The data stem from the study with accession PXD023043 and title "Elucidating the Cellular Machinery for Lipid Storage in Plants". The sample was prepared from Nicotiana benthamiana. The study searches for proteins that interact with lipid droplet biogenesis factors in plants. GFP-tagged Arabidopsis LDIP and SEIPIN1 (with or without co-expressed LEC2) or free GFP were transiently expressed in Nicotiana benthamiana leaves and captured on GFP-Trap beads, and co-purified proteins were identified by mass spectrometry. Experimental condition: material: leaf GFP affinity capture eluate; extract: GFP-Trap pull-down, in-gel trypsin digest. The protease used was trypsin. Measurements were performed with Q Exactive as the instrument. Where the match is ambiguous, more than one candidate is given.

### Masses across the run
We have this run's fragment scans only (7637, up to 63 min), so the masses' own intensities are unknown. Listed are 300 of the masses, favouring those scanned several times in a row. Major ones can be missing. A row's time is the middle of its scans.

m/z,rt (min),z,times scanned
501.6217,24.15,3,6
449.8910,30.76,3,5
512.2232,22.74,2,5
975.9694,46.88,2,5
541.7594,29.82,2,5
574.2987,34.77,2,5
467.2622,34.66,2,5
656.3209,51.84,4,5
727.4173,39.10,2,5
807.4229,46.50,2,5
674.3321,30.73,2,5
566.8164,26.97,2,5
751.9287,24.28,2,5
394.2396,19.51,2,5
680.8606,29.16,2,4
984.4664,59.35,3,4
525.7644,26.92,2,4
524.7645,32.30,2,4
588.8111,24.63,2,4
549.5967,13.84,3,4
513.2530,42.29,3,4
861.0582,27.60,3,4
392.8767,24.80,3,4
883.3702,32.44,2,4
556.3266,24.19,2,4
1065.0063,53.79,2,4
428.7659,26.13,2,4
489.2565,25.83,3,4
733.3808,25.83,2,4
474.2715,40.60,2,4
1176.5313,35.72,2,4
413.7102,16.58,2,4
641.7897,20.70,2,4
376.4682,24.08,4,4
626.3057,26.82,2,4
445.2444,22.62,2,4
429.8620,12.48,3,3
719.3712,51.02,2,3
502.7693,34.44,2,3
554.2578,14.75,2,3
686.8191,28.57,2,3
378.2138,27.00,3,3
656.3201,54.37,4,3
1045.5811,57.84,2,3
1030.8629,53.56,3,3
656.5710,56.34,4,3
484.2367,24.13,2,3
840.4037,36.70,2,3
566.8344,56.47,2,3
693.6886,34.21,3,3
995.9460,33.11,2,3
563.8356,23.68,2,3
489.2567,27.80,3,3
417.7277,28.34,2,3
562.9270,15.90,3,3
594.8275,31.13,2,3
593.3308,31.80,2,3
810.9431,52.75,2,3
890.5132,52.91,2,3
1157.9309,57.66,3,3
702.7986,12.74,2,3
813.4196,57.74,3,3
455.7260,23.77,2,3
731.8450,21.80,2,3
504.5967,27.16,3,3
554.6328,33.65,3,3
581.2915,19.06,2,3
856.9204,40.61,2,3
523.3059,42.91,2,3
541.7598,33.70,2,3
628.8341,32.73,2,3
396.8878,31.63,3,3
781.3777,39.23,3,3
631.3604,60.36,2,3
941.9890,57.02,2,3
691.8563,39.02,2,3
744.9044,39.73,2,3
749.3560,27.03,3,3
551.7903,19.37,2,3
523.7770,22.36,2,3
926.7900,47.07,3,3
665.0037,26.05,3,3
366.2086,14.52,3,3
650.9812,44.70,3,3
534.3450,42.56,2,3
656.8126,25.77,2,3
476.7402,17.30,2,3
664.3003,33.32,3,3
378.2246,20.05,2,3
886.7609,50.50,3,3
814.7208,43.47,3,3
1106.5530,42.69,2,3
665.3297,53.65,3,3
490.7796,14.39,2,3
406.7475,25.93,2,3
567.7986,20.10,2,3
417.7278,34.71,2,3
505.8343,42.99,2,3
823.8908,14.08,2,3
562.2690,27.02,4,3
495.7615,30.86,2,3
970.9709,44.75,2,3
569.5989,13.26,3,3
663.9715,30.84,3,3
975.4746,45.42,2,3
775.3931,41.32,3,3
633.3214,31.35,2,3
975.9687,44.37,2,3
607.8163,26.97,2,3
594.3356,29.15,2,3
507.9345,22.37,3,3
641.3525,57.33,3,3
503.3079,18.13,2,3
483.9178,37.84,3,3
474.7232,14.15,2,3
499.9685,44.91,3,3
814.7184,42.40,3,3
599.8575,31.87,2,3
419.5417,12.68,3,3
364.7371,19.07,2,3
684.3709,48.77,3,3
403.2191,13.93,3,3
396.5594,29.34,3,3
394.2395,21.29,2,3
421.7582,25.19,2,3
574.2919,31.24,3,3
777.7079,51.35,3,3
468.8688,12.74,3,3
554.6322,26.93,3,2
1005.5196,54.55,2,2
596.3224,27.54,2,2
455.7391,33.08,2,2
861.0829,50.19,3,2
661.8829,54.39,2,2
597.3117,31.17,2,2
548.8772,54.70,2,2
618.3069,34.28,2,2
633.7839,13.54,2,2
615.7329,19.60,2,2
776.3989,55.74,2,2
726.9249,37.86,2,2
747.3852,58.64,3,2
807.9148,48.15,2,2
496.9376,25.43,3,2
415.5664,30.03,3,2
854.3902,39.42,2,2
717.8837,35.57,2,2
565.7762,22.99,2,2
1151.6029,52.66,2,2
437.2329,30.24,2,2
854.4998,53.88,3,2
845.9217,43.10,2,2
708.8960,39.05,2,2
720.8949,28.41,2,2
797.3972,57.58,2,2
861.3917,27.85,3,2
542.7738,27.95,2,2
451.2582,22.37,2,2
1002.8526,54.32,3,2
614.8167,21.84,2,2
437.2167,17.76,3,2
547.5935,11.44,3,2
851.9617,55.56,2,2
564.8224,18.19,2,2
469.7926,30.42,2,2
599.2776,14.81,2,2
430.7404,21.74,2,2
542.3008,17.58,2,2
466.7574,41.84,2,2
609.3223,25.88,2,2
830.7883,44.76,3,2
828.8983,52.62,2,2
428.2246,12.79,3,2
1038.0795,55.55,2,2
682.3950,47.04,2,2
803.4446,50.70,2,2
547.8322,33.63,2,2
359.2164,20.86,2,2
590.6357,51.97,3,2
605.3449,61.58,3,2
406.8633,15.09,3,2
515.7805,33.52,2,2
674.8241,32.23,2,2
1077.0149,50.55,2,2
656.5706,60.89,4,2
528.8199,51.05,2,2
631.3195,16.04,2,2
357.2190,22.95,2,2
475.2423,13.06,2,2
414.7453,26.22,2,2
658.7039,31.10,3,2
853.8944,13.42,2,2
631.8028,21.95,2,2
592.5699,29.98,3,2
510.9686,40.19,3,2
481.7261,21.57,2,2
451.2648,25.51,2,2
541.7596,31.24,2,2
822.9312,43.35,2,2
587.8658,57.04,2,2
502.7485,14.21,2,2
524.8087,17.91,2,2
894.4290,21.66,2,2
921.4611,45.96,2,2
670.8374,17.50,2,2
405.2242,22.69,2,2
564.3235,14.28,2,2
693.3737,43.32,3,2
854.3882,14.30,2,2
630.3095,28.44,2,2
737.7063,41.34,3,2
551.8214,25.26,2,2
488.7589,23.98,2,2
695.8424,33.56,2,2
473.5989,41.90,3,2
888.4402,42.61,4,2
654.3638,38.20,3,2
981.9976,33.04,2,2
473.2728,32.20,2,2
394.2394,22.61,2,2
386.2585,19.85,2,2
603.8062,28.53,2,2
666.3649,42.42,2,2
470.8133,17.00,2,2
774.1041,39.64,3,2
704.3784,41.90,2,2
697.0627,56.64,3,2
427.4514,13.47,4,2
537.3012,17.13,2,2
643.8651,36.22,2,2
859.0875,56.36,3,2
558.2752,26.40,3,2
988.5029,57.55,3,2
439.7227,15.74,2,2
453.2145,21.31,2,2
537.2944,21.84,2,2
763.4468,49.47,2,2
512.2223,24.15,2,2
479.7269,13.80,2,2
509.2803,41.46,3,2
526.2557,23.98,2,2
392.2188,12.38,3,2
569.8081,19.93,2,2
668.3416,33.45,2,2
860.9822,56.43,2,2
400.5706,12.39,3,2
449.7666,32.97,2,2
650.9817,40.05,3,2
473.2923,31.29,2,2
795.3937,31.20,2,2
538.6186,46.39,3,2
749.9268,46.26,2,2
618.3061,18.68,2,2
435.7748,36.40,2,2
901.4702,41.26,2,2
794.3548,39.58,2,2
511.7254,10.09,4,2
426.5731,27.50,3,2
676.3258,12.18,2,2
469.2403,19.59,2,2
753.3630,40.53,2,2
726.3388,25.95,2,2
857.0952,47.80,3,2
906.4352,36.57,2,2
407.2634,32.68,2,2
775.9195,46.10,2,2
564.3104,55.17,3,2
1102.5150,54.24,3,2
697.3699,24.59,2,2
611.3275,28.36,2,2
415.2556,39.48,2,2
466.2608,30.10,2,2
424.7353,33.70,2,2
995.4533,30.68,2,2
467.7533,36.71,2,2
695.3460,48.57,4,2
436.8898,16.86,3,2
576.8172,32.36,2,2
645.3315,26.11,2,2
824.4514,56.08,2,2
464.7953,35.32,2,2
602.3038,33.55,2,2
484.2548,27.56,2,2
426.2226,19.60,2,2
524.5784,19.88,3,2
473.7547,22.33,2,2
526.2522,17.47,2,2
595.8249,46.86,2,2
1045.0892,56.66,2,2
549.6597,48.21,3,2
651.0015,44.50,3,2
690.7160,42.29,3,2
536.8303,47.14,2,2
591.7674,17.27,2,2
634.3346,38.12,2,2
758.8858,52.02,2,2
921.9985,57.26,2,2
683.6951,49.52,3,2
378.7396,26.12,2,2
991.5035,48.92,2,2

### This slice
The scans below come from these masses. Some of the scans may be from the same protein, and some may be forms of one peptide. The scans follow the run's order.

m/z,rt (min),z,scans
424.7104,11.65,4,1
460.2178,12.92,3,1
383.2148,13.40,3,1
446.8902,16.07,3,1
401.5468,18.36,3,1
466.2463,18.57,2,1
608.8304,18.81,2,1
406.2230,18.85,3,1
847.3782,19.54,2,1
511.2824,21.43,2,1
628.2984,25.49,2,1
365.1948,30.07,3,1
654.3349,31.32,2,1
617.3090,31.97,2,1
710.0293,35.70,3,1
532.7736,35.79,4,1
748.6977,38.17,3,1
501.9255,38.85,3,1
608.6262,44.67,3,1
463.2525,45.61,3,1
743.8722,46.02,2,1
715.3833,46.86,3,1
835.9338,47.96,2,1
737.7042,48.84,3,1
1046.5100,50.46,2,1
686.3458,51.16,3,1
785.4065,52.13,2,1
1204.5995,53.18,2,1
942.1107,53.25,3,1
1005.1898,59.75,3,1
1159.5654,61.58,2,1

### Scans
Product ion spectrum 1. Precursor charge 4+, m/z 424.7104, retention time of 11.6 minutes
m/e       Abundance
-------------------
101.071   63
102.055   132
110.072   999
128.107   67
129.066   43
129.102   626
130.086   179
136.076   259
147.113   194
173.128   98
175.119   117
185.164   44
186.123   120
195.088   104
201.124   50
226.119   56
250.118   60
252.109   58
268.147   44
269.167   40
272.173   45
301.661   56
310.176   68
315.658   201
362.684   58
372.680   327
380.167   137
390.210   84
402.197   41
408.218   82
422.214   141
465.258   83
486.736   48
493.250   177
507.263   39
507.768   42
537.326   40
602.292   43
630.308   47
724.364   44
Peak annotations: y1 +K = 147.113, y2 +Y = 310.176, y6 = 724.364, y6²⁺ = 362.684, y10²⁺ = 602.292, b2 +HG = 195.088, b4 +QG = 380.167, b5 +I = 493.250, b6 +H = 630.308, b6²⁺ = 315.658, b7²⁺ +N = 372.680, b8²⁺ +V = 422.214, b9²⁺ +E = 486.736, y1-H2O = 129.102, y1-NH3 = 130.086, y4-NH3²⁺ = 268.147, a5 = 465.258, int(HN) = 252.109, immonium Q = 101.071, immonium E = 102.055, immonium H = 110.072, immonium Y = 136.076
Shortlist:
  HGQGIHNVEGDKNYK 0.99

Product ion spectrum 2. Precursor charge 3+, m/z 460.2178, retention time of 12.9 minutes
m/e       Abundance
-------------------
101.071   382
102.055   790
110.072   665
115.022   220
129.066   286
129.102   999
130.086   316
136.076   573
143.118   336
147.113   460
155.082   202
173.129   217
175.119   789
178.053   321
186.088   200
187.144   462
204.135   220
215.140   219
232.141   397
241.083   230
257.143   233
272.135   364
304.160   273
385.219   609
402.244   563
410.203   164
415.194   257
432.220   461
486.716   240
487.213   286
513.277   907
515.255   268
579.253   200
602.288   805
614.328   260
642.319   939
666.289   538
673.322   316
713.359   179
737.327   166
Peak annotations: y1 +R = 175.119, y2 +E = 304.160, y3 +Q = 432.220, y4 +M(ox) = 579.253, y5 +S = 666.289, y6 +A = 737.327, b2 +RD = 272.135, b3 +L = 385.219, b4 +Q = 513.277, b4²⁺ = 257.143, b5 +E = 642.319, b6 +A = 713.359, y3-NH3 = 415.194, y4-CH4SO = 515.255, y5-CH4SO = 602.288, y6-CH4SO = 673.322, a5 = 614.328, immonium Q = 101.071, immonium E = 102.055
Shortlist:
  RDLQEASM(ox)QER 0.99

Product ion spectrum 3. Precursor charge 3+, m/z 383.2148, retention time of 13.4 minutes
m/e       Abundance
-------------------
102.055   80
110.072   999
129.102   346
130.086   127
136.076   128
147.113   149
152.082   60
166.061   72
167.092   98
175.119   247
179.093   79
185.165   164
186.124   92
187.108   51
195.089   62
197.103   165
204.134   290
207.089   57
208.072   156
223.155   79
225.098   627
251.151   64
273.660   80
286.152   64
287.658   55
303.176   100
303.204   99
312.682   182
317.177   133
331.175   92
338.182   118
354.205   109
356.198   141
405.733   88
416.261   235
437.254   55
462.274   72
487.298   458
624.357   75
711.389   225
Peak annotations: y1 +R = 175.119, y2 +Q = 303.176, y3 +I = 416.261, y4 +A = 487.298, y5 +H = 624.357, y5²⁺ = 312.682, y6 +S = 711.389, y6²⁺ = 356.198, y7²⁺ +V = 405.733, y8²⁺ +I = 462.274, y9³⁺ +H = 354.205, b2 +SH = 225.098, b3 +I = 338.182, b4 +V = 437.254, b6²⁺ +SH = 331.175, y2-NH3 = 286.152, b2-H2O = 207.089, a2 = 197.103, int(VS) = 187.108, int(HI-CO) = 223.155, int(HI) = 251.151, immonium H = 110.072
Shortlist:
  SHIVSHAIQR 0.99

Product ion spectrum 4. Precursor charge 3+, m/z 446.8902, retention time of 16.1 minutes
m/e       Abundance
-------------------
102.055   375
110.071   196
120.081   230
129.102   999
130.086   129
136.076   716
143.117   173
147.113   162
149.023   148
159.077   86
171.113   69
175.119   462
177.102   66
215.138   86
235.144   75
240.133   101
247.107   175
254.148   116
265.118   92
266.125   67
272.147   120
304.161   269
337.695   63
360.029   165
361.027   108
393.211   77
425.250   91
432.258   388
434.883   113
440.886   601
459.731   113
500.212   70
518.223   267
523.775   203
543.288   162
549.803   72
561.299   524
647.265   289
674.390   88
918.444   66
Peak annotations: y1 +R = 175.119, y2 +E = 304.161, y3 +K = 432.258, y4 +E = 561.299, y5 +I = 674.390, y5²⁺ = 337.695, y7 +DE = 918.444, y7²⁺ = 459.731, y8²⁺ +K = 523.775, y4-H2O = 543.288, y4-H2O²⁺ = 272.147, b4-H2O = 518.223, b5-H2O = 647.265, a1 = 102.055, a2 = 265.118, a3 = 393.211, precursor-H2O³⁺ = 440.886, immonium Y = 136.076
Shortlist:
  EYKDEIEKER 0.99

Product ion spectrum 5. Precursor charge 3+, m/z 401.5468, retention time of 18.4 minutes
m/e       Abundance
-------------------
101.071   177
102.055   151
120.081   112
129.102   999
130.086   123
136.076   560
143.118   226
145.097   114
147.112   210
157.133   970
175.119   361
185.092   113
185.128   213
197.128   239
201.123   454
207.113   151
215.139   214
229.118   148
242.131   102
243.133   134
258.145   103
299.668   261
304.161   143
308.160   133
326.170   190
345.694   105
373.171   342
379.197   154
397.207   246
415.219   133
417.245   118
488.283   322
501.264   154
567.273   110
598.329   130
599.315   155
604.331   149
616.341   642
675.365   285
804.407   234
Peak annotations: y1 +K = 147.112, y5 = 604.331, y6 +A = 675.365, y7 +E = 804.407, y1-H2O = 129.102, y1-NH3 = 130.086, a2 = 143.118, a3 = 258.145, immonium E = 102.055
Shortlist:
  VADLEAAEKEK 0.90

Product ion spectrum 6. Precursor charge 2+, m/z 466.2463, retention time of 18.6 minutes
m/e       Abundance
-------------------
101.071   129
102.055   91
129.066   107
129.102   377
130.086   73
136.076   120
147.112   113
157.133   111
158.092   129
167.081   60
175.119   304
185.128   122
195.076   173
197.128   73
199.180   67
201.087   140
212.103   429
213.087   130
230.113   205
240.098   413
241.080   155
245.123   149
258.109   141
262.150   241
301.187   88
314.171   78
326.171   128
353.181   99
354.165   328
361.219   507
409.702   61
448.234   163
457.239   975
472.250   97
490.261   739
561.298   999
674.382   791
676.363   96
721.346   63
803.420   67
Peak annotations: y1 +R = 175.119, y2 +S = 262.150, y3 +V = 361.219, y4 +E = 490.261, y5 +A = 561.298, y6 +L = 674.382, y7 +E = 803.420, b2 +QE = 258.109, y1-NH3 = 158.092, y2-NH3 = 245.123, y4-H2O = 472.250, b2-H2O = 240.098, b2-NH3 = 241.080, b3-H2O = 353.181, b3-NH3 = 354.165, a1 = 101.071, a2 = 230.113, precursor-H2O²⁺ = 457.239, int(LA-CO) = 157.133, int(LA) = 185.128, int(AE) = 201.087, int(ELA) = 314.171, immonium E = 102.055
Shortlist:
  QELAEVSR 0.99

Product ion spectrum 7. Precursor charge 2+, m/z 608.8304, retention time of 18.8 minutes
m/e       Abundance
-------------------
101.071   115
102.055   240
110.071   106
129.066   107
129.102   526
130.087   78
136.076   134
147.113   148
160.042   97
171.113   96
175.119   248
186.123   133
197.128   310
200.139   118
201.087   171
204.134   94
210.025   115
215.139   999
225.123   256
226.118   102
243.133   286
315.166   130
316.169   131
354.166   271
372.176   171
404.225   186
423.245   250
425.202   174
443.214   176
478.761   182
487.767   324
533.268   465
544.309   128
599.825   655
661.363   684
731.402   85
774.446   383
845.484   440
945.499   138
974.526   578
Peak annotations: y1 +R = 175.119, y3 +QT = 404.225, y4 +E = 533.268, y5 +K = 661.363, y6 +L = 774.446, y7 +A = 845.484, y7²⁺ = 423.245, y8 +E = 974.526, y8²⁺ = 487.767, y9²⁺ +I = 544.309, b2 +EI = 243.133, b3 +E = 372.176, b4 +A = 443.214, y8-H2O²⁺ = 478.761, b2-H2O = 225.123, b3-H2O = 354.166, b4-H2O = 425.202, a1 = 102.055, a2 = 215.139, precursor-H2O²⁺ = 599.825, int(EA) = 201.087, immonium Q = 101.071
Shortlist:
  EIEALKEQTR 0.99

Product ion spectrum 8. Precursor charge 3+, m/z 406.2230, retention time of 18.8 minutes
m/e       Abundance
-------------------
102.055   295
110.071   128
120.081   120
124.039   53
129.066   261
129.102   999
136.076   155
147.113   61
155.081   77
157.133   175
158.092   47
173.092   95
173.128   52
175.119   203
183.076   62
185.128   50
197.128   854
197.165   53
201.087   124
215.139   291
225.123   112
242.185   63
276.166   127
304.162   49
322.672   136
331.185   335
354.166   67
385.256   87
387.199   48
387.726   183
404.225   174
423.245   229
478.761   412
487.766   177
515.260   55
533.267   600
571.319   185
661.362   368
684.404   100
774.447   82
The same neutral mass as scan 7, in a different charge state and at about the same time. Recurring here: that scan's y1, y3, y4, y5, y6, y7²⁺ and y8²⁺.
Peak annotations: y1 +R = 175.119, y2 +T = 276.166, y3 +Q = 404.225, y4 +E = 533.267, y5 +K = 661.362, y5²⁺ = 331.185, y6 +L = 774.447, y6²⁺ = 387.726, y7²⁺ +A = 423.245, y8²⁺ +E = 487.766, y1-NH3 = 158.092, y3-NH3 = 387.199, y4-H2O = 515.260, y5-NH3²⁺ = 322.672, y8-H2O²⁺ = 478.761, b2-H2O = 225.123, b3-H2O = 354.166, a1 = 102.055, a2 = 215.139, int(AL-CO) = 157.133, int(EA-CO) = 173.092, int(EA-H2O) = 183.076, int(AL) = 185.128, int(EA) = 201.087, int(LK) = 242.185
Shortlist:
  EIEALKEQTR 0.99

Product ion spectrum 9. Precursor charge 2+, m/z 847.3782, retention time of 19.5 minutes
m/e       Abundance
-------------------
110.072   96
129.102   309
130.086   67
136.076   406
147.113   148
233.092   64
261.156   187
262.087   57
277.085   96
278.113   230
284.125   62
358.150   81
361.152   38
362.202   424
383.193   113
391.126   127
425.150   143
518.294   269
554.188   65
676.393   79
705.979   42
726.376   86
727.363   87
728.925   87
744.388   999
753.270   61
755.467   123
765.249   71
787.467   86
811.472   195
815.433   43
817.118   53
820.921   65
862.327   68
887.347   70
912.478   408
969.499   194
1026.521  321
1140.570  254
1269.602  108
Peak annotations: y1 +K = 147.113, y2 +N = 261.156, y3 +T = 362.202, y5 +GV = 518.294, y7 +PE = 744.388, y8 +A = 815.433, y9 +P = 912.478, y10 +G = 969.499, y11 +G = 1026.521, y12 +N = 1140.570, y13 +E = 1269.602, b2 +YN = 278.113, b3 +M(ox) = 425.150, b4 +E = 554.188, y1-H2O = 129.102, y1-NH3 = 130.086, y7-H2O = 726.376, y7-NH3 = 727.363, b3-CH4SO = 361.152, b7-NH3 = 765.249, int(NM(ox)) = 262.087, int(M(ox)E) = 277.085, int(PEG) = 284.125, int(PEGV) = 383.193, int(NM(ox)E) = 391.126, immonium Y = 136.076
Shortlist:
  YNM(ox)ENGGPAPEGVTNK 0.99

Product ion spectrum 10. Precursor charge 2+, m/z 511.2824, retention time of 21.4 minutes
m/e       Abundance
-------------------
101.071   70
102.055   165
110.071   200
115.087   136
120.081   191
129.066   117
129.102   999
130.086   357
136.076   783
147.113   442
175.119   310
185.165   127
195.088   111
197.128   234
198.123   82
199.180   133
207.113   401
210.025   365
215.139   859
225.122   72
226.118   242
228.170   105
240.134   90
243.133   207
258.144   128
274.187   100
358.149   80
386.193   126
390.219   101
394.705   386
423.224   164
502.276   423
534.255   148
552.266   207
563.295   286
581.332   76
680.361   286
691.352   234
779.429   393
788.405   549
Peak annotations: y1 +K = 147.113, y3 +FE = 423.224, y4 +E = 552.266, y5 +K = 680.361, y6 +V = 779.429, y6²⁺ = 390.219, b2 +EI = 243.133, y1-H2O = 129.102, y1-NH3 = 130.086, y2-H2O = 258.144, y4-H2O = 534.255, b2-H2O = 225.122, b5-H2O = 581.332, a1 = 102.055, a2 = 215.139, precursor-H2O²⁺ = 502.276, int(VK) = 228.170, immonium F = 120.081
Shortlist:
  EIVKEFEK 0.99

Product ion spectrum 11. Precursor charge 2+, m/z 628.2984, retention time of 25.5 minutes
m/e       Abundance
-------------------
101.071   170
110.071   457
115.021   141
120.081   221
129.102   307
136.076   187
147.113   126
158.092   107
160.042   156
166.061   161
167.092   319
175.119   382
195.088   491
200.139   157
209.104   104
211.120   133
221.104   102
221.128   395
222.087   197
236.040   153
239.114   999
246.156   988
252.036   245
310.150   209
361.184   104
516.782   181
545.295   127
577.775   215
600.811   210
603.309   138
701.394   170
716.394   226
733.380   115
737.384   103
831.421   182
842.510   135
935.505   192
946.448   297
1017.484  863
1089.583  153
Peak annotations: y1 +R = 175.119, y2 +A = 246.156, y3 +D = 361.184, y5 +LE = 603.309, y6 +I = 716.394, y7 +D = 831.421, y8 +D = 946.448, y9 +A = 1017.484, y10²⁺ +H = 577.775, b2 +TH = 239.114, b3 +A = 310.150, y1-NH3 = 158.092, b2-H2O = 221.104, a2 = 211.120, int(HA) = 209.104, immonium H = 110.071
Shortlist:
  THADDILEDAR 0.99

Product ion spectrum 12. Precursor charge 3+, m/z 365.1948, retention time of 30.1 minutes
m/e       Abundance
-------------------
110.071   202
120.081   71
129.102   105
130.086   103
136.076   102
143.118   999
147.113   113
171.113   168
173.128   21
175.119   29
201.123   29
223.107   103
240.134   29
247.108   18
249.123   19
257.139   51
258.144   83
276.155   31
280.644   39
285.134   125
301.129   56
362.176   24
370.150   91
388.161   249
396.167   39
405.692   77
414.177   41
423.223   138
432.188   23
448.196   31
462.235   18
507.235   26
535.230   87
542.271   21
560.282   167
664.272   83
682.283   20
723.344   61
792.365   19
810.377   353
Peak annotations: y1 +K = 147.113, y2 +E = 276.155, y3 +F = 423.223, y4 +H = 560.282, y4²⁺ = 280.644, y5 +Y = 723.344, y5²⁺ = 362.176, y6 +S = 810.377, y6²⁺ = 405.692, y7²⁺ +I = 462.235, b2 +LG = 171.113, y1-H2O = 129.102, y1-NH3 = 130.086, y2-H2O = 258.144, y4-H2O = 542.271, y6-H2O = 792.365, a2 = 143.118, int(IS-CO) = 173.128, int(IS) = 201.123, int(HF-CO) = 257.139, int(HF) = 285.134, int(YH) = 301.129, int(SYH-H2O) = 370.150, int(SYH) = 388.161, int(HFE-H2O) = 396.167, int(HFE) = 414.177, int(YHF) = 448.196, int(SYHF) = 535.230, immonium H = 110.071, immonium F = 120.081, immonium Y = 136.076
Shortlist:
  LGISYHFEK 0.99

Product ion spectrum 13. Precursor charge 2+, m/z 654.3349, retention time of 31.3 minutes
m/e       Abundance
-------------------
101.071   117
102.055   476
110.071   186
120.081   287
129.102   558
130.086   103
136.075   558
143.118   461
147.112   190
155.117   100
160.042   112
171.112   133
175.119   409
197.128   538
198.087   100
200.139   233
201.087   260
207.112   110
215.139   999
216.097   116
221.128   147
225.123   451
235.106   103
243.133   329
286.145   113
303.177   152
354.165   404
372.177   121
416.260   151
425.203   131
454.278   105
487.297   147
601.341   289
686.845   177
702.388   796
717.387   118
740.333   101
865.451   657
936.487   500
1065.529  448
Peak annotations: y1 +R = 175.119, y2 +Q = 303.177, y3 +I = 416.260, y4 +A = 487.297, y5 +N = 601.341, y6 +T = 702.388, y7 +Y = 865.451, y8 +A = 936.487, y9 +E = 1065.529, b2 +EL = 243.133, b3 +E = 372.177, b2-H2O = 225.123, b3-H2O = 354.165, b4-H2O = 425.203, a1 = 102.055, a2 = 215.139, int(TN-H2O) = 198.087, int(EA) = 201.087, int(AY-CO) = 207.112, int(TN) = 216.097, int(AY) = 235.106, immonium Q = 101.071, immonium Y = 136.075
Shortlist:
  ELEAYTNAIQR 0.99

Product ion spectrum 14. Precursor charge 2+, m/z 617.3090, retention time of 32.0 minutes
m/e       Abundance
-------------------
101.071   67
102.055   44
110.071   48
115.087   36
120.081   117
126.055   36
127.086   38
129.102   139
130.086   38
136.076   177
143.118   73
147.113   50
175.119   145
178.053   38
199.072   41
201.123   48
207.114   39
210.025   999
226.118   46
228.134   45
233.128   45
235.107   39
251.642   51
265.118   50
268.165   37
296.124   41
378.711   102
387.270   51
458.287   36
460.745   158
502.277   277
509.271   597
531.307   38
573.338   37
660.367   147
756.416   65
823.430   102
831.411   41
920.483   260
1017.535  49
Peak annotations: y1 +R = 175.119, y3 +VL = 387.270, y5 +AD = 573.338, y6 +S = 660.367, y7 +Y = 823.430, y8 +P = 920.483, y8²⁺ = 460.745, y9 +P = 1017.535, y9²⁺ = 509.271, b2-H2O = 199.072, b3-H2O = 296.124, a1 = 102.055, immonium Y = 136.076
Shortlist:
  ESPPYSADVLR 0.99

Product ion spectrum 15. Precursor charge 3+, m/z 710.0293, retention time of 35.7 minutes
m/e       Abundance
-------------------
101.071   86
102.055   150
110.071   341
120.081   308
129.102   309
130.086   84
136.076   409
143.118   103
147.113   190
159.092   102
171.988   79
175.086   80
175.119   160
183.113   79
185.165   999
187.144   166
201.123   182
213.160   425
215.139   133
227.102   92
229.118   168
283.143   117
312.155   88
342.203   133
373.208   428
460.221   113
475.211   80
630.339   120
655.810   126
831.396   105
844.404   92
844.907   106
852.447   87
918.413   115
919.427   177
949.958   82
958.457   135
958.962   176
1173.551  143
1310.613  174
Peak annotations: y1 +K = 147.113, y3 +PE = 373.208, y7 = 831.396, y10 +NLD = 1173.551, y11 +H = 1310.613, y11²⁺ = 655.810, y14²⁺ +TYI = 844.404, y16²⁺ +EV = 958.457, b2 +IV = 213.160, b3 +E = 342.203, y1-H2O = 129.102, y1-NH3 = 130.086, a2 = 185.165, int(VT-H2O) = 183.113, int(VT) = 201.123, int(PE) = 227.102, int(VE) = 229.118, immonium E = 102.055, immonium H = 110.071, immonium Y = 136.076, y14²⁺ M+1 = 844.907, y16²⁺ M+1 = 958.962
Shortlist:
  IVEVTYIHNLDGYTHPEK 0.90

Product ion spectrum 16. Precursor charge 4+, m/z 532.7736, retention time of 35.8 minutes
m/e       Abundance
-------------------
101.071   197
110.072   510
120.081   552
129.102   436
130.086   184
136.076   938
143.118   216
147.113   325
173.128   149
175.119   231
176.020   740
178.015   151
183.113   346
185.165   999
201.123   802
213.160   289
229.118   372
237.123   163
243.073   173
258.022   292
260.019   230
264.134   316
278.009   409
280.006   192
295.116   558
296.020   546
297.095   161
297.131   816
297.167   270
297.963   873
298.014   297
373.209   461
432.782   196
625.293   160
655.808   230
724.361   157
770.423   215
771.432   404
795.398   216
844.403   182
Same neutral mass as scan 15, in a different charge state and at about the same time. Recurring here: that scan's b2, y1, y3, y11²⁺ and y14²⁺.
Peak annotations: y1 +K = 147.113, y3 +PE = 373.209, y11²⁺ = 655.808, y14²⁺ +TYI = 844.403, b2 +IV = 213.160, y1-H2O = 129.102, y1-NH3 = 130.086, a2 = 185.165, immonium H = 110.072, immonium Y = 136.076
Shortlist:
  IVEVTYIHNLDGYTHPEK 0.90

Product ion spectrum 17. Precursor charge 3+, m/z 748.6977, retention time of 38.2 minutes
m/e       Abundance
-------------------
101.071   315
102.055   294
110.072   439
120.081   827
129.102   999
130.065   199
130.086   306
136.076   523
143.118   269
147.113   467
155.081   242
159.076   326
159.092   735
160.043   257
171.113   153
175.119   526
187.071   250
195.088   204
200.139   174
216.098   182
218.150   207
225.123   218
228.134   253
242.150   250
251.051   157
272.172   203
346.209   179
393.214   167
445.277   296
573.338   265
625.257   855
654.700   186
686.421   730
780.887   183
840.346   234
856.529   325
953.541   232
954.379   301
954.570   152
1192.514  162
Peak annotations: y1 +K = 147.113, y2 +A = 218.150, y3 +Q = 346.209, y4 +V = 445.277, y5 +Q = 573.338, y6 +I = 686.421, y8 +GI = 856.529, b2 +DA = 187.071, y1-H2O = 129.102, y1-NH3 = 130.086, y2-H2O = 200.139, a2 = 159.076, immonium Q = 101.071, immonium E = 102.055, immonium H = 110.072, immonium F = 120.081
Shortlist:
  DATEVTHEDFNEGIIQVQAK 0.90

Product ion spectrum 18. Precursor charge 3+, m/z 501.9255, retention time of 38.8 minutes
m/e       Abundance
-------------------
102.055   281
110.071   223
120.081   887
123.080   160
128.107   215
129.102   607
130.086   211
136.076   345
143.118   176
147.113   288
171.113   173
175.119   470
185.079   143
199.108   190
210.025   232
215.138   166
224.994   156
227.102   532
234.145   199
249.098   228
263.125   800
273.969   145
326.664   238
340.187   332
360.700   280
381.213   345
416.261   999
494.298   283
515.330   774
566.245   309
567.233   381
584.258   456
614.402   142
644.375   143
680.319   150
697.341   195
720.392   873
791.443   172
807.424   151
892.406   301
Peak annotations: y1 +K = 147.113, y2 +S = 234.145, y3 +F = 381.213, y4 +I = 494.298, y6 +PE = 720.392, y6²⁺ = 360.700, y7 +S = 807.424, b5 = 584.258, b6 +I = 697.341, y1-H2O = 129.102, y1-NH3 = 130.086, b2-NH3 = 249.098, b5-H2O = 566.245, b5-NH3 = 567.233, b6-NH3 = 680.319, int(PE-CO) = 199.108, int(PE) = 227.102, int(PEI) = 340.187, immonium E = 102.055, immonium H = 110.071, immonium F = 120.081
Shortlist:
  QHGFNISPEIFSK 0.99

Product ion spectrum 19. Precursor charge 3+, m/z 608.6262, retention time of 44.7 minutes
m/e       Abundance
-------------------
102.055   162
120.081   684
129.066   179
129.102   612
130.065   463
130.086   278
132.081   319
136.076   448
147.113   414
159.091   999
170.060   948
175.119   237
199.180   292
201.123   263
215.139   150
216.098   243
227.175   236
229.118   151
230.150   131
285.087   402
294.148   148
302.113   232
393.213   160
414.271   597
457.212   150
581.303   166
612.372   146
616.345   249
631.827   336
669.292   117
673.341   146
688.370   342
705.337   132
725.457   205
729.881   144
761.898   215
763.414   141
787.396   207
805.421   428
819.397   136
Peak annotations: y1 +K = 147.113, y2 +M(ox) = 294.148, y3 +Y = 457.212, y5 +PD = 669.292, y11²⁺ = 705.337, y13²⁺ +DI = 819.397, b2 +WD = 302.113, y1-H2O = 129.102, y1-NH3 = 130.086, y2-CH4SO = 230.150, y3-CH4SO = 393.213, y11-CH4SO²⁺ = 673.341, y13-CH4SO²⁺ = 787.396, immonium E = 102.055, immonium Y = 136.076, immonium W = 159.091
Shortlist:
  WDINEIDRLPDYM(ox)K 0.99

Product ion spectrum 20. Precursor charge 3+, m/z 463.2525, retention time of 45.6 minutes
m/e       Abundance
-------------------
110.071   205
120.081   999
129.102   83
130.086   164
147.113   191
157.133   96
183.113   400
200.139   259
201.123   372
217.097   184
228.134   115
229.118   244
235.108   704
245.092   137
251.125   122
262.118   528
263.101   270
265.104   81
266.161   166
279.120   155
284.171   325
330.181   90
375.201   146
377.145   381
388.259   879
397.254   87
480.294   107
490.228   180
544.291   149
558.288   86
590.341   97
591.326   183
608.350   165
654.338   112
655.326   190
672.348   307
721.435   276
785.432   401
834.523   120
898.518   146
Peak annotations: y1 +K = 147.113, y2 +H = 284.171, y3 +L = 397.254, y4 +M(ox) = 544.291, y5 +Q = 672.348, y6 +L = 785.432, y7 +L = 898.518, b2 +LD = 229.118, b4 +FN = 490.228, y1-H2O = 129.102, y1-NH3 = 130.086, y2-H2O = 266.161, y4-CH4SO = 480.294, y5-CH4SO = 608.350, y5-NH3 = 655.326, y6-CH4SO = 721.435, y7-CH4SO = 834.523, a2 = 201.123, int(NL-CO) = 200.139, int(NL) = 228.134, int(DF-CO) = 235.108, int(FN) = 262.118, int(DF) = 263.101, int(FNL) = 375.201, int(DFN) = 377.145, immonium H = 110.071, immonium F = 120.081
Shortlist:
  LDFNLLQM(ox)LHK 0.99

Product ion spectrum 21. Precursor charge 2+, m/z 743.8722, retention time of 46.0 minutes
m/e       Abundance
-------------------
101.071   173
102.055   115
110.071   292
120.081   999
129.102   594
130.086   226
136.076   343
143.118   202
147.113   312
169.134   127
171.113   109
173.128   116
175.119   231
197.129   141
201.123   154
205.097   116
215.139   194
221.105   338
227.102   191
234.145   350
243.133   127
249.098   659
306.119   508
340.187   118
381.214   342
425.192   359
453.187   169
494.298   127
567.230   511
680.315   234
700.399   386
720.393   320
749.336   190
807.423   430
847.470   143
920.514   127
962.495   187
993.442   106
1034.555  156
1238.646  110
Relative to scan 18, this peptide measures about 17.02 Da lighter. Shared peaks include that scan's y1, y2, y3, y4, y6 and y7. Shifted by that mass: scan 18's b5 to 567.230, b6 to 680.315.
Peak annotations: y1 +K = 147.113, y2 +S = 234.145, y3 +F = 381.214, y4 +I = 494.298, y6 +PE = 720.393, y7 +S = 807.423, y8 +I = 920.514, y9 +N = 1034.555, y11 +GF = 1238.646, b2 +(pyro)-QH = 249.098, b3 +G = 306.119, b4 +F = 453.187, b5 +N = 567.230, b6 +I = 680.315, b9 +SPE = 993.442, y1-H2O = 129.102, y1-NH3 = 130.086, b7-H2O = 749.336, a2 = 221.105, a4 = 425.192, int(IS-CO) = 173.128, int(IS) = 201.123, int(GF) = 205.097, int(EI-CO) = 215.139, int(PE) = 227.102, int(EI) = 243.133, int(PEI) = 340.187, immonium Q = 101.071, immonium E = 102.055, immonium H = 110.071, immonium F = 120.081
Shortlist:
  (pyro)-QHGFNISPEIFSK 0.99

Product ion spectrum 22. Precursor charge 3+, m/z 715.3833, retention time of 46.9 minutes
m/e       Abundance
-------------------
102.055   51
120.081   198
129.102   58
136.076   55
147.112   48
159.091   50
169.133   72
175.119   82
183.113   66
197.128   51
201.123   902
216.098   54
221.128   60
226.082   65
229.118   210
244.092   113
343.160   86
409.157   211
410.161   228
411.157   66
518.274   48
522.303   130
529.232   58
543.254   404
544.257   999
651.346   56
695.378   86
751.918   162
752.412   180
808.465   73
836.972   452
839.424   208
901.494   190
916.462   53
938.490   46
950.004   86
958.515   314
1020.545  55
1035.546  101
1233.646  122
Peak annotations: y1 +R = 175.119, y4 +FLS = 522.303, y5 +E = 651.346, y7 +ST = 839.424, y8 +V = 938.490, y9 +P = 1035.546, y9²⁺ = 518.274, y11 +PT = 1233.646, y12²⁺ +R = 695.378, y13²⁺ +L = 751.918, y14²⁺ +L = 808.465, y15²⁺ +G = 836.972, y16²⁺ +E = 901.494, y17²⁺ +N = 958.515, b2 +DL = 229.118, b3 +N = 343.160, y17-NH3²⁺ = 950.004, a2 = 201.123, int(PV-CO) = 169.133, int(PV) = 197.128, int(NE-CO) = 216.098, int(NE-H2O) = 226.082, int(NE) = 244.092, immonium E = 102.055, immonium F = 120.081
Shortlist:
  DLNEGLLRPTPVSTEFLSR 0.99

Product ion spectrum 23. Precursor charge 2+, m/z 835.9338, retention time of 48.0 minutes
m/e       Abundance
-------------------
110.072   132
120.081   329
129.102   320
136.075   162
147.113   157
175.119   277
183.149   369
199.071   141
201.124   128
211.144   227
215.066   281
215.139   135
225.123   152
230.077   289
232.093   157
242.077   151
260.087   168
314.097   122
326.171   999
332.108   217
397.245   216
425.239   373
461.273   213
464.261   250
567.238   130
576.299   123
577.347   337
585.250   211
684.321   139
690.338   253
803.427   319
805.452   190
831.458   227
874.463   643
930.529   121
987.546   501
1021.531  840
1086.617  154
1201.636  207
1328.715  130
Peak annotations: y1 +R = 175.119, y7 = 831.458, y8 +V = 930.529, y13 = 1328.715, b2 +DN = 230.077
Shortlist:
  DNLGGGNLVTVEDIVR 0.90

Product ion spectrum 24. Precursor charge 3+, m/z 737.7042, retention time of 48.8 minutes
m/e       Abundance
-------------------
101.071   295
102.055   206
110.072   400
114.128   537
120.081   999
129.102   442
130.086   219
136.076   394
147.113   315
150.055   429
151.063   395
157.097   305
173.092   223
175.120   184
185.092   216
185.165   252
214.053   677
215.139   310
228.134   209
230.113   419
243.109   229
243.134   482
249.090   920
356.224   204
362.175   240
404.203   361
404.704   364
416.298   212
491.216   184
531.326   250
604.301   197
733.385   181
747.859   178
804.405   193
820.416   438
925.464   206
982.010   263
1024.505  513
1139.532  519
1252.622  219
Peak annotations: y1 +K = 147.113, y3 +RI = 416.298, y4 +D = 531.326, y6 +SD = 733.385, y7 +S = 820.416, y9 +GF = 1024.505, y10 +D = 1139.532, y11 +L = 1252.622, y13²⁺ +NQ = 747.859, y14²⁺ +L = 804.405, y16²⁺ +EL = 925.464, y17²⁺ +L = 982.010, b2 +TM(ox) = 249.090, b3 +L = 362.175, b4 +E = 491.216, b5 +L = 604.301, y1-H2O = 129.102, y1-NH3 = 130.086, b2-CH4SO = 185.092, int(LE-CO) = 215.139, int(LN) = 228.134, int(NQ) = 243.109, int(LE) = 243.134, immonium Q = 101.071, immonium E = 102.055, immonium F = 120.081
Shortlist:
  TM(ox)LELLNQLDGFSSDDRIK 0.99

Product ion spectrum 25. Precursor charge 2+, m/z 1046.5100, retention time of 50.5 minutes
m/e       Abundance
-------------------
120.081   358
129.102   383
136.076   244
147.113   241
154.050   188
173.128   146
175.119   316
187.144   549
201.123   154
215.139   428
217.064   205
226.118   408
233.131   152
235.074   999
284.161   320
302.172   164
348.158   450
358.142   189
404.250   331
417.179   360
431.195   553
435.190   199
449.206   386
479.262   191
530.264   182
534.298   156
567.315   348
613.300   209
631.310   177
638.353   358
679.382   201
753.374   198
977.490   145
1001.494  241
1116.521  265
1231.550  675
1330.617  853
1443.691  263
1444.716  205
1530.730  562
Peak annotations: y1 +K = 147.113, y4 +GTV = 404.250, y5 +Y = 567.315, y6 +A = 638.353, y7 +D = 753.374, y9 +TF = 1001.494, y10 +D = 1116.521, y11 +D = 1231.550, y12 +V = 1330.617, y13 +I = 1443.691, y14 +S = 1530.730, b2 +TI = 215.139, b3 +S = 302.172, b4 +M(ox) = 449.206, y1-H2O = 129.102, b3-H2O = 284.161, b4-H2O = 431.195, b6-H2O = 631.310, a2 = 187.144, int(IS-CO) = 173.128, int(IS) = 201.123, int(SM(ox)-H2O) = 217.064, int(SM(ox)) = 235.074, int(ISM(ox)) = 348.158, int(SM(ox)IS) = 435.190, immonium F = 120.081, immonium Y = 136.076
Shortlist:
  TISM(ox)ISIVDDTFDAYGTVK 0.99

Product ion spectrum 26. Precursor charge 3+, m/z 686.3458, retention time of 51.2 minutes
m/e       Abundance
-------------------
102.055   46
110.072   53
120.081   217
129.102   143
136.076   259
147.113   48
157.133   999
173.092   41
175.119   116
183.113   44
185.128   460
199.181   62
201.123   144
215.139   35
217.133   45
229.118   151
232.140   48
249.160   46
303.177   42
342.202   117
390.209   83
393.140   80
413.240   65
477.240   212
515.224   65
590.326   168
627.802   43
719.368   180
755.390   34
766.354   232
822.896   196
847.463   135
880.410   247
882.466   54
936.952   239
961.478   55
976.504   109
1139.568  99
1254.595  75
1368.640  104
Peak annotations: y1 +R = 175.119, y2 +G = 232.140, y3 +A = 303.177, y4 +S = 390.209, y5 +S = 477.240, y6 +L = 590.326, y7 +E = 719.368, y8 +K = 847.463, y9 +E = 976.504, y10 +Y = 1139.568, y11 +D = 1254.595, y11²⁺ = 627.802, y12 +N = 1368.640, y13²⁺ +Y = 766.354, y14²⁺ +L = 822.896, y15²⁺ +D = 880.410, y16²⁺ +L = 936.952, b2 +AI = 185.128, b4 +LD = 413.240, a2 = 157.133, int(LS-H2O) = 183.113, int(LS) = 201.123, int(LD) = 229.118, int(ILD) = 342.202, int(YND) = 393.140, immonium E = 102.055, immonium Y = 136.076
Shortlist:
  AILDLYNDYEKELSSAGR 0.99

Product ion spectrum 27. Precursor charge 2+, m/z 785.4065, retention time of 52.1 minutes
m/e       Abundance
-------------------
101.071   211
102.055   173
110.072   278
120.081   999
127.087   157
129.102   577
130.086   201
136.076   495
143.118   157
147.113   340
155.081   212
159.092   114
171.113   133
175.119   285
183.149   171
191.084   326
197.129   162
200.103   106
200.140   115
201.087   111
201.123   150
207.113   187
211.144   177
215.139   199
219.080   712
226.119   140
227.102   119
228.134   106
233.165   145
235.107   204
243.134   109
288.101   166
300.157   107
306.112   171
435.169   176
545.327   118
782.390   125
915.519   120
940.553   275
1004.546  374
Peak annotations: y1 +K = 147.113, y5 = 545.327, y10 = 1004.546, b2 +M(ox)A = 219.080, b3 +S = 306.112, y1-H2O = 129.102, y1-NH3 = 130.086, y10-CH4SO = 940.553, b2-CH4SO = 155.081, b3-H2O = 288.101, b4-H2O = 435.169, a2 = 191.084, int(IAD) = 300.157, immonium F = 120.081
Shortlist:
  M(ox)ASFIGAM(ox)AIADLVK 0.90

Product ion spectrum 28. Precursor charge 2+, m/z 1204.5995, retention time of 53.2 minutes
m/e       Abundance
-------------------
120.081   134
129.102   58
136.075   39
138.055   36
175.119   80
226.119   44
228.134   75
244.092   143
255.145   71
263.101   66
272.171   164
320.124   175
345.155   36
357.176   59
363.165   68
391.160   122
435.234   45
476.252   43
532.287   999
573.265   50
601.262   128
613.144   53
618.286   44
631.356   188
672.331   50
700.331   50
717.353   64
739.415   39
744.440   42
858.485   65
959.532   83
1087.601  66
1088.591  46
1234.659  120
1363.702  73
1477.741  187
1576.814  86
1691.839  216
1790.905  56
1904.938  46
Peak annotations: y1 +R = 175.119, y2 +P = 272.171, y3 +Y = 435.234, y4 +P = 532.287, y5 +V = 631.356, y6 +L = 744.440, y7 +N = 858.485, y8 +T = 959.532, y10 +FQ = 1234.659, y11 +E = 1363.702, y12 +N = 1477.741, y13 +V = 1576.814, y14 +D = 1691.839, y15 +V = 1790.905, y16 +N = 1904.938, b2 +FD = 263.101, b3 +G = 320.124, b4 +A = 391.160, b6 +LN = 618.286, b7 +V = 717.353, y2-NH3 = 255.145, b6-NH3 = 601.262, b7-NH3 = 700.331, a4 = 363.165, int(LN) = 228.134, int(NE) = 244.092, int(DGAL) = 357.176, immonium F = 120.081, immonium Y = 136.075
Shortlist:
  FDGALNVDVNEFQTNLVPYPR 0.99

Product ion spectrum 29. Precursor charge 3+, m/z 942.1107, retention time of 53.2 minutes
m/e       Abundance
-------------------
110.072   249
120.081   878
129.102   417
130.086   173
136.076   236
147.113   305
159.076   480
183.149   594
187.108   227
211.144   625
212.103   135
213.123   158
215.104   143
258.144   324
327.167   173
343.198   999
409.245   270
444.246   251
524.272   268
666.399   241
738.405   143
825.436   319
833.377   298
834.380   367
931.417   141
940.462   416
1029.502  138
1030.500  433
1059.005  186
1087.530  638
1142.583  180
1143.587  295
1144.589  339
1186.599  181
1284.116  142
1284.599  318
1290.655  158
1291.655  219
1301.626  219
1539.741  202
Peak annotations: y1 +K = 147.113, y3 +YV = 409.245, y4 +D = 524.272, y6 +TI = 738.405, y7 +S = 825.436, y8 +D = 940.462, y9 +F = 1087.530, y10 +V = 1186.599, y11 +D = 1301.626, y18²⁺ = 1030.500, y19²⁺ +G = 1059.005, b2 +TG = 159.076, b3 +V = 258.144, y1-H2O = 129.102, y1-NH3 = 130.086, y11-NH3 = 1284.599, b4-H2O = 327.167, int(VS) = 187.108, int(DV) = 215.104, immonium F = 120.081, immonium Y = 136.076
Shortlist:
  TGVSSFEGPDGKFDVDVFDSTIDYVK 0.99

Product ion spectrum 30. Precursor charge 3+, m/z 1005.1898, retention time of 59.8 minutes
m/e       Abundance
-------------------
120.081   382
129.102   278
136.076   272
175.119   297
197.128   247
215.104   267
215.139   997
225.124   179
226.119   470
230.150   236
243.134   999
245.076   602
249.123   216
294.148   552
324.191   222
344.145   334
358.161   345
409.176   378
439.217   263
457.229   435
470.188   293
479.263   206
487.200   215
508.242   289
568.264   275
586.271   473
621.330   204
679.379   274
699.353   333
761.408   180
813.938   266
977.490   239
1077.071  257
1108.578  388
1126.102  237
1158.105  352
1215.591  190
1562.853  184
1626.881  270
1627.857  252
Peak annotations: y2 +M(ox)K = 294.148, y3 +D = 409.176, y4 +V = 508.242, y5 +L = 621.330, y14 = 1626.881, y14²⁺ = 813.938, y20²⁺ = 1108.578, y21²⁺ +V = 1158.105, b2 +EL = 243.134, b4 +VD = 457.229, b5 +E = 586.271, b6 +I = 699.353, y1-H2O = 129.102, y2-CH4SO = 230.150, y21-CH4SO²⁺ = 1126.102, b2-H2O = 225.124, b3-H2O = 324.191, b4-H2O = 439.217, b5-H2O = 568.264, a2 = 215.139, int(VD) = 215.104, int(QP) = 226.119, int(DE) = 245.076, int(VDE) = 344.145, int(DEI) = 358.161, immonium F = 120.081
Shortlist:
  ELVDEIVSSSSIQPHVANFLNILVDM(ox)K 0.90

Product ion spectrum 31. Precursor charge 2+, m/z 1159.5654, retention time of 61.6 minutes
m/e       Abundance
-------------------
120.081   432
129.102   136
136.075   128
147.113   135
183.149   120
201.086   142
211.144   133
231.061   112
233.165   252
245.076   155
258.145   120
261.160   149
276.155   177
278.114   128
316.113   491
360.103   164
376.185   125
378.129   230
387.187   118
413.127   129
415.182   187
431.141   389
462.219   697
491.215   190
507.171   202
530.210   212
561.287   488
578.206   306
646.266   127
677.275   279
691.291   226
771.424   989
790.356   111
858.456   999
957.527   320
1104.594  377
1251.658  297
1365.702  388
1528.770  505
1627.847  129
Peak annotations: y1 +K = 147.113, y2 +E = 276.155, y4 +GE = 462.219, y5 +V = 561.287, y7 +PI = 771.424, y8 +S = 858.456, y9 +V = 957.527, y10 +F = 1104.594, y11 +F = 1251.658, y12 +N = 1365.702, y13 +Y = 1528.770, y14 +V = 1627.847, b2 +IF = 261.160, b3 +D = 376.185, b4 +D = 491.215, b6 +EA = 691.291, b7 +V = 790.356, y1-H2O = 129.102, y2-H2O = 258.145, y3-H2O = 387.187, a2 = 233.165, int(PI-CO) = 183.149, int(EA) = 201.086, int(PI) = 211.144, int(DD) = 231.061, int(DE) = 245.076, int(YN) = 278.114, int(DEA) = 316.113, int(DDE) = 360.103, int(FDD) = 378.129, int(DEAV) = 415.182, int(DDEA) = 431.141, int(FDDE) = 507.171, immonium F = 120.081, immonium Y = 136.075
Shortlist:
  IFDDEAVYNFFVSPIVGEEK 0.99

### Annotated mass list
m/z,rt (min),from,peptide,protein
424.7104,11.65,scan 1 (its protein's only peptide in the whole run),HGQGIHNVEGDKNYK,Probable phosphatase SPAC5H10.03 isoform X1 (A0A1U7YM02) (rests on one peptide)
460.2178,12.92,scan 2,RDLQEASM(ox)QER,Senescence-specific cysteine protease SAG39 (A0A1S3YCM0)
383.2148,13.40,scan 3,SHIVSHAIQR,a variant or close relative of 5-epiaristolochene synthase (A0A1U7WBF8)
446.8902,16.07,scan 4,EYKDEIEKER,Senescence-specific cysteine protease SAG39 (A0A1S3YCM0)
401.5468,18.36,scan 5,VADLEAAEKEK,T-complex protein 1 subunit beta (A0A1S4D3T4)
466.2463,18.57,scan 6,QELAEVSR,5-epiaristolochene synthase (A0A1U7WBF8)
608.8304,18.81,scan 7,EIEALKEQTR,a variant or close relative of 5-epiaristolochene synthase (A0A1U7WBF8)
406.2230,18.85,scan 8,EIEALKEQTR,a variant or close relative of 5-epiaristolochene synthase (A0A1U7WBF8)
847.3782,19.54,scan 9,YNM(ox)ENGGPAPEGVTNK,"Phosphoglucomutase, cytoplasmic (A0AC58SVF5)"
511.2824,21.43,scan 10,EIVKEFEK,"ATP synthase delta chain, chloroplastic (A0A1U7X2J7)"
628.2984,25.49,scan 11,THADDILEDAR,a variant or close relative of 5-epiaristolochene synthase (A0A1U7WBF8)
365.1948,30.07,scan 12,LGISYHFEK,5-epiaristolochene synthase (A0A1U7WBF8)
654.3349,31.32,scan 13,ELEAYTNAIQR,a variant or close relative of 5-epiaristolochene synthase (A0A1U7WBF8)
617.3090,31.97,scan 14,ESPPYSADVLR,isoleucine--tRNA ligase (A0A1U7WYV5)
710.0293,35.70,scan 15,IVEVTYIHNLDGYTHPEK,5-epiaristolochene synthase (A0A1U7WBF8)
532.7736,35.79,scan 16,IVEVTYIHNLDGYTHPEK,5-epiaristolochene synthase (A0A1U7WBF8)
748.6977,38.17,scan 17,DATEVTHEDFNEGIIQVQAK,26S protease regulatory subunit 6A homolog (A0A1U7WYT0)
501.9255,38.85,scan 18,QHGFNISPEIFSK,5-epiaristolochene synthase (A0A1U7WBF8)
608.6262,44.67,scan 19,WDINEIDRLPDYM(ox)K,5-epiaristolochene synthase (A0A1U7WBF8)
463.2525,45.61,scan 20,LDFNLLQM(ox)LHK,5-epiaristolochene synthase (A0A1U7WBF8)
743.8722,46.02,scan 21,(pyro)-QHGFNISPEIFSK,5-epiaristolochene synthase (A0A1U7WBF8)
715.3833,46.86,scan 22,DLNEGLLRPTPVSTEFLSR,5-epiaristolochene synthase (A0A1U7WBF8)
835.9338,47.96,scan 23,DNLGGGNLVTVEDIVR,"a variant or close relative of Phosphoglucomutase, cytoplasmic (A0AC58SVF5)"
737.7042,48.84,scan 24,TM(ox)LELLNQLDGFSSDDRIK,26S protease regulatory subunit 6A homolog (A0A1U7WYT0)
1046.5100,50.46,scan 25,TISM(ox)ISIVDDTFDAYGTVK,5-epiaristolochene synthase (A0A1U7WBF8)
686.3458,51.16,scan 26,AILDLYNDYEKELSSAGR,a variant or close relative of 5-epiaristolochene synthase (A0A1U7WBF8)
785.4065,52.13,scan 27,M(ox)ASFIGAM(ox)AIADLVK,T-complex protein 1 subunit beta (A0A1S4D3T4)
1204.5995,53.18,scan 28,FDGALNVDVNEFQTNLVPYPR,Tubulin alpha chain (A0A1U7V435)
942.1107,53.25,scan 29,TGVSSFEGPDGKFDVDVFDSTIDYVK,"Phosphoglucomutase, cytoplasmic (A0AC58SVF5)"
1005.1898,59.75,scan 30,ELVDEIVSSSSIQPHVANFLNILVDM(ox)K,"ATP synthase delta chain, chloroplastic (A0A1U7X2J7)"
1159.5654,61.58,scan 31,IFDDEAVYNFFVSPIVGEEK,"ATP synthase delta chain, chloroplastic (A0A1U7X2J7)"

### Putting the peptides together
- Scans 2 and 4: 2 peptides of Senescence-specific cysteine protease SAG39 (LOC107774651, A0A1S3YCM0, Nicotiana tabacum). These scans cover residues 27-37 and 48-57 of its 347 residues.
- Scans 3, 6, 7, 8, 11, 12, 13, 15, 16, 18, 19, 20, 21, 22, 25 and 26: 13 peptides of 5-epiaristolochene synthase (LOC104222454, A0A1U7WBF8, Nicotiana sylvestris) or of its close relatives.
- Scans 5 and 27: 2 peptides of T-complex protein 1 subunit beta (LOC107825698, A0A1S4D3T4, Nicotiana tabacum). These scans cover residues 21-35 and 259-269 of its 526 residues.
- Scans 9, 23 and 29: 3 peptides of Phosphoglucomutase, cytoplasmic (LOC107794375, A0AC58SVF5, Nicotiana tabacum) or of its close relatives.
- Scans 10, 30 and 31: 3 peptides of ATP synthase delta chain, chloroplastic (LOC104229705, A0A1U7X2J7, Nicotiana sylvestris). These scans cover residues 96-115, 118-144 and 151-158 of its 248 residues.
- Scans 17 and 24: 2 peptides of 26S protease regulatory subunit 6A homolog (LOC104231214, A0A1U7WYT0, Nicotiana sylvestris). These scans cover residues 293-311 and 395-414 of its 423 residues.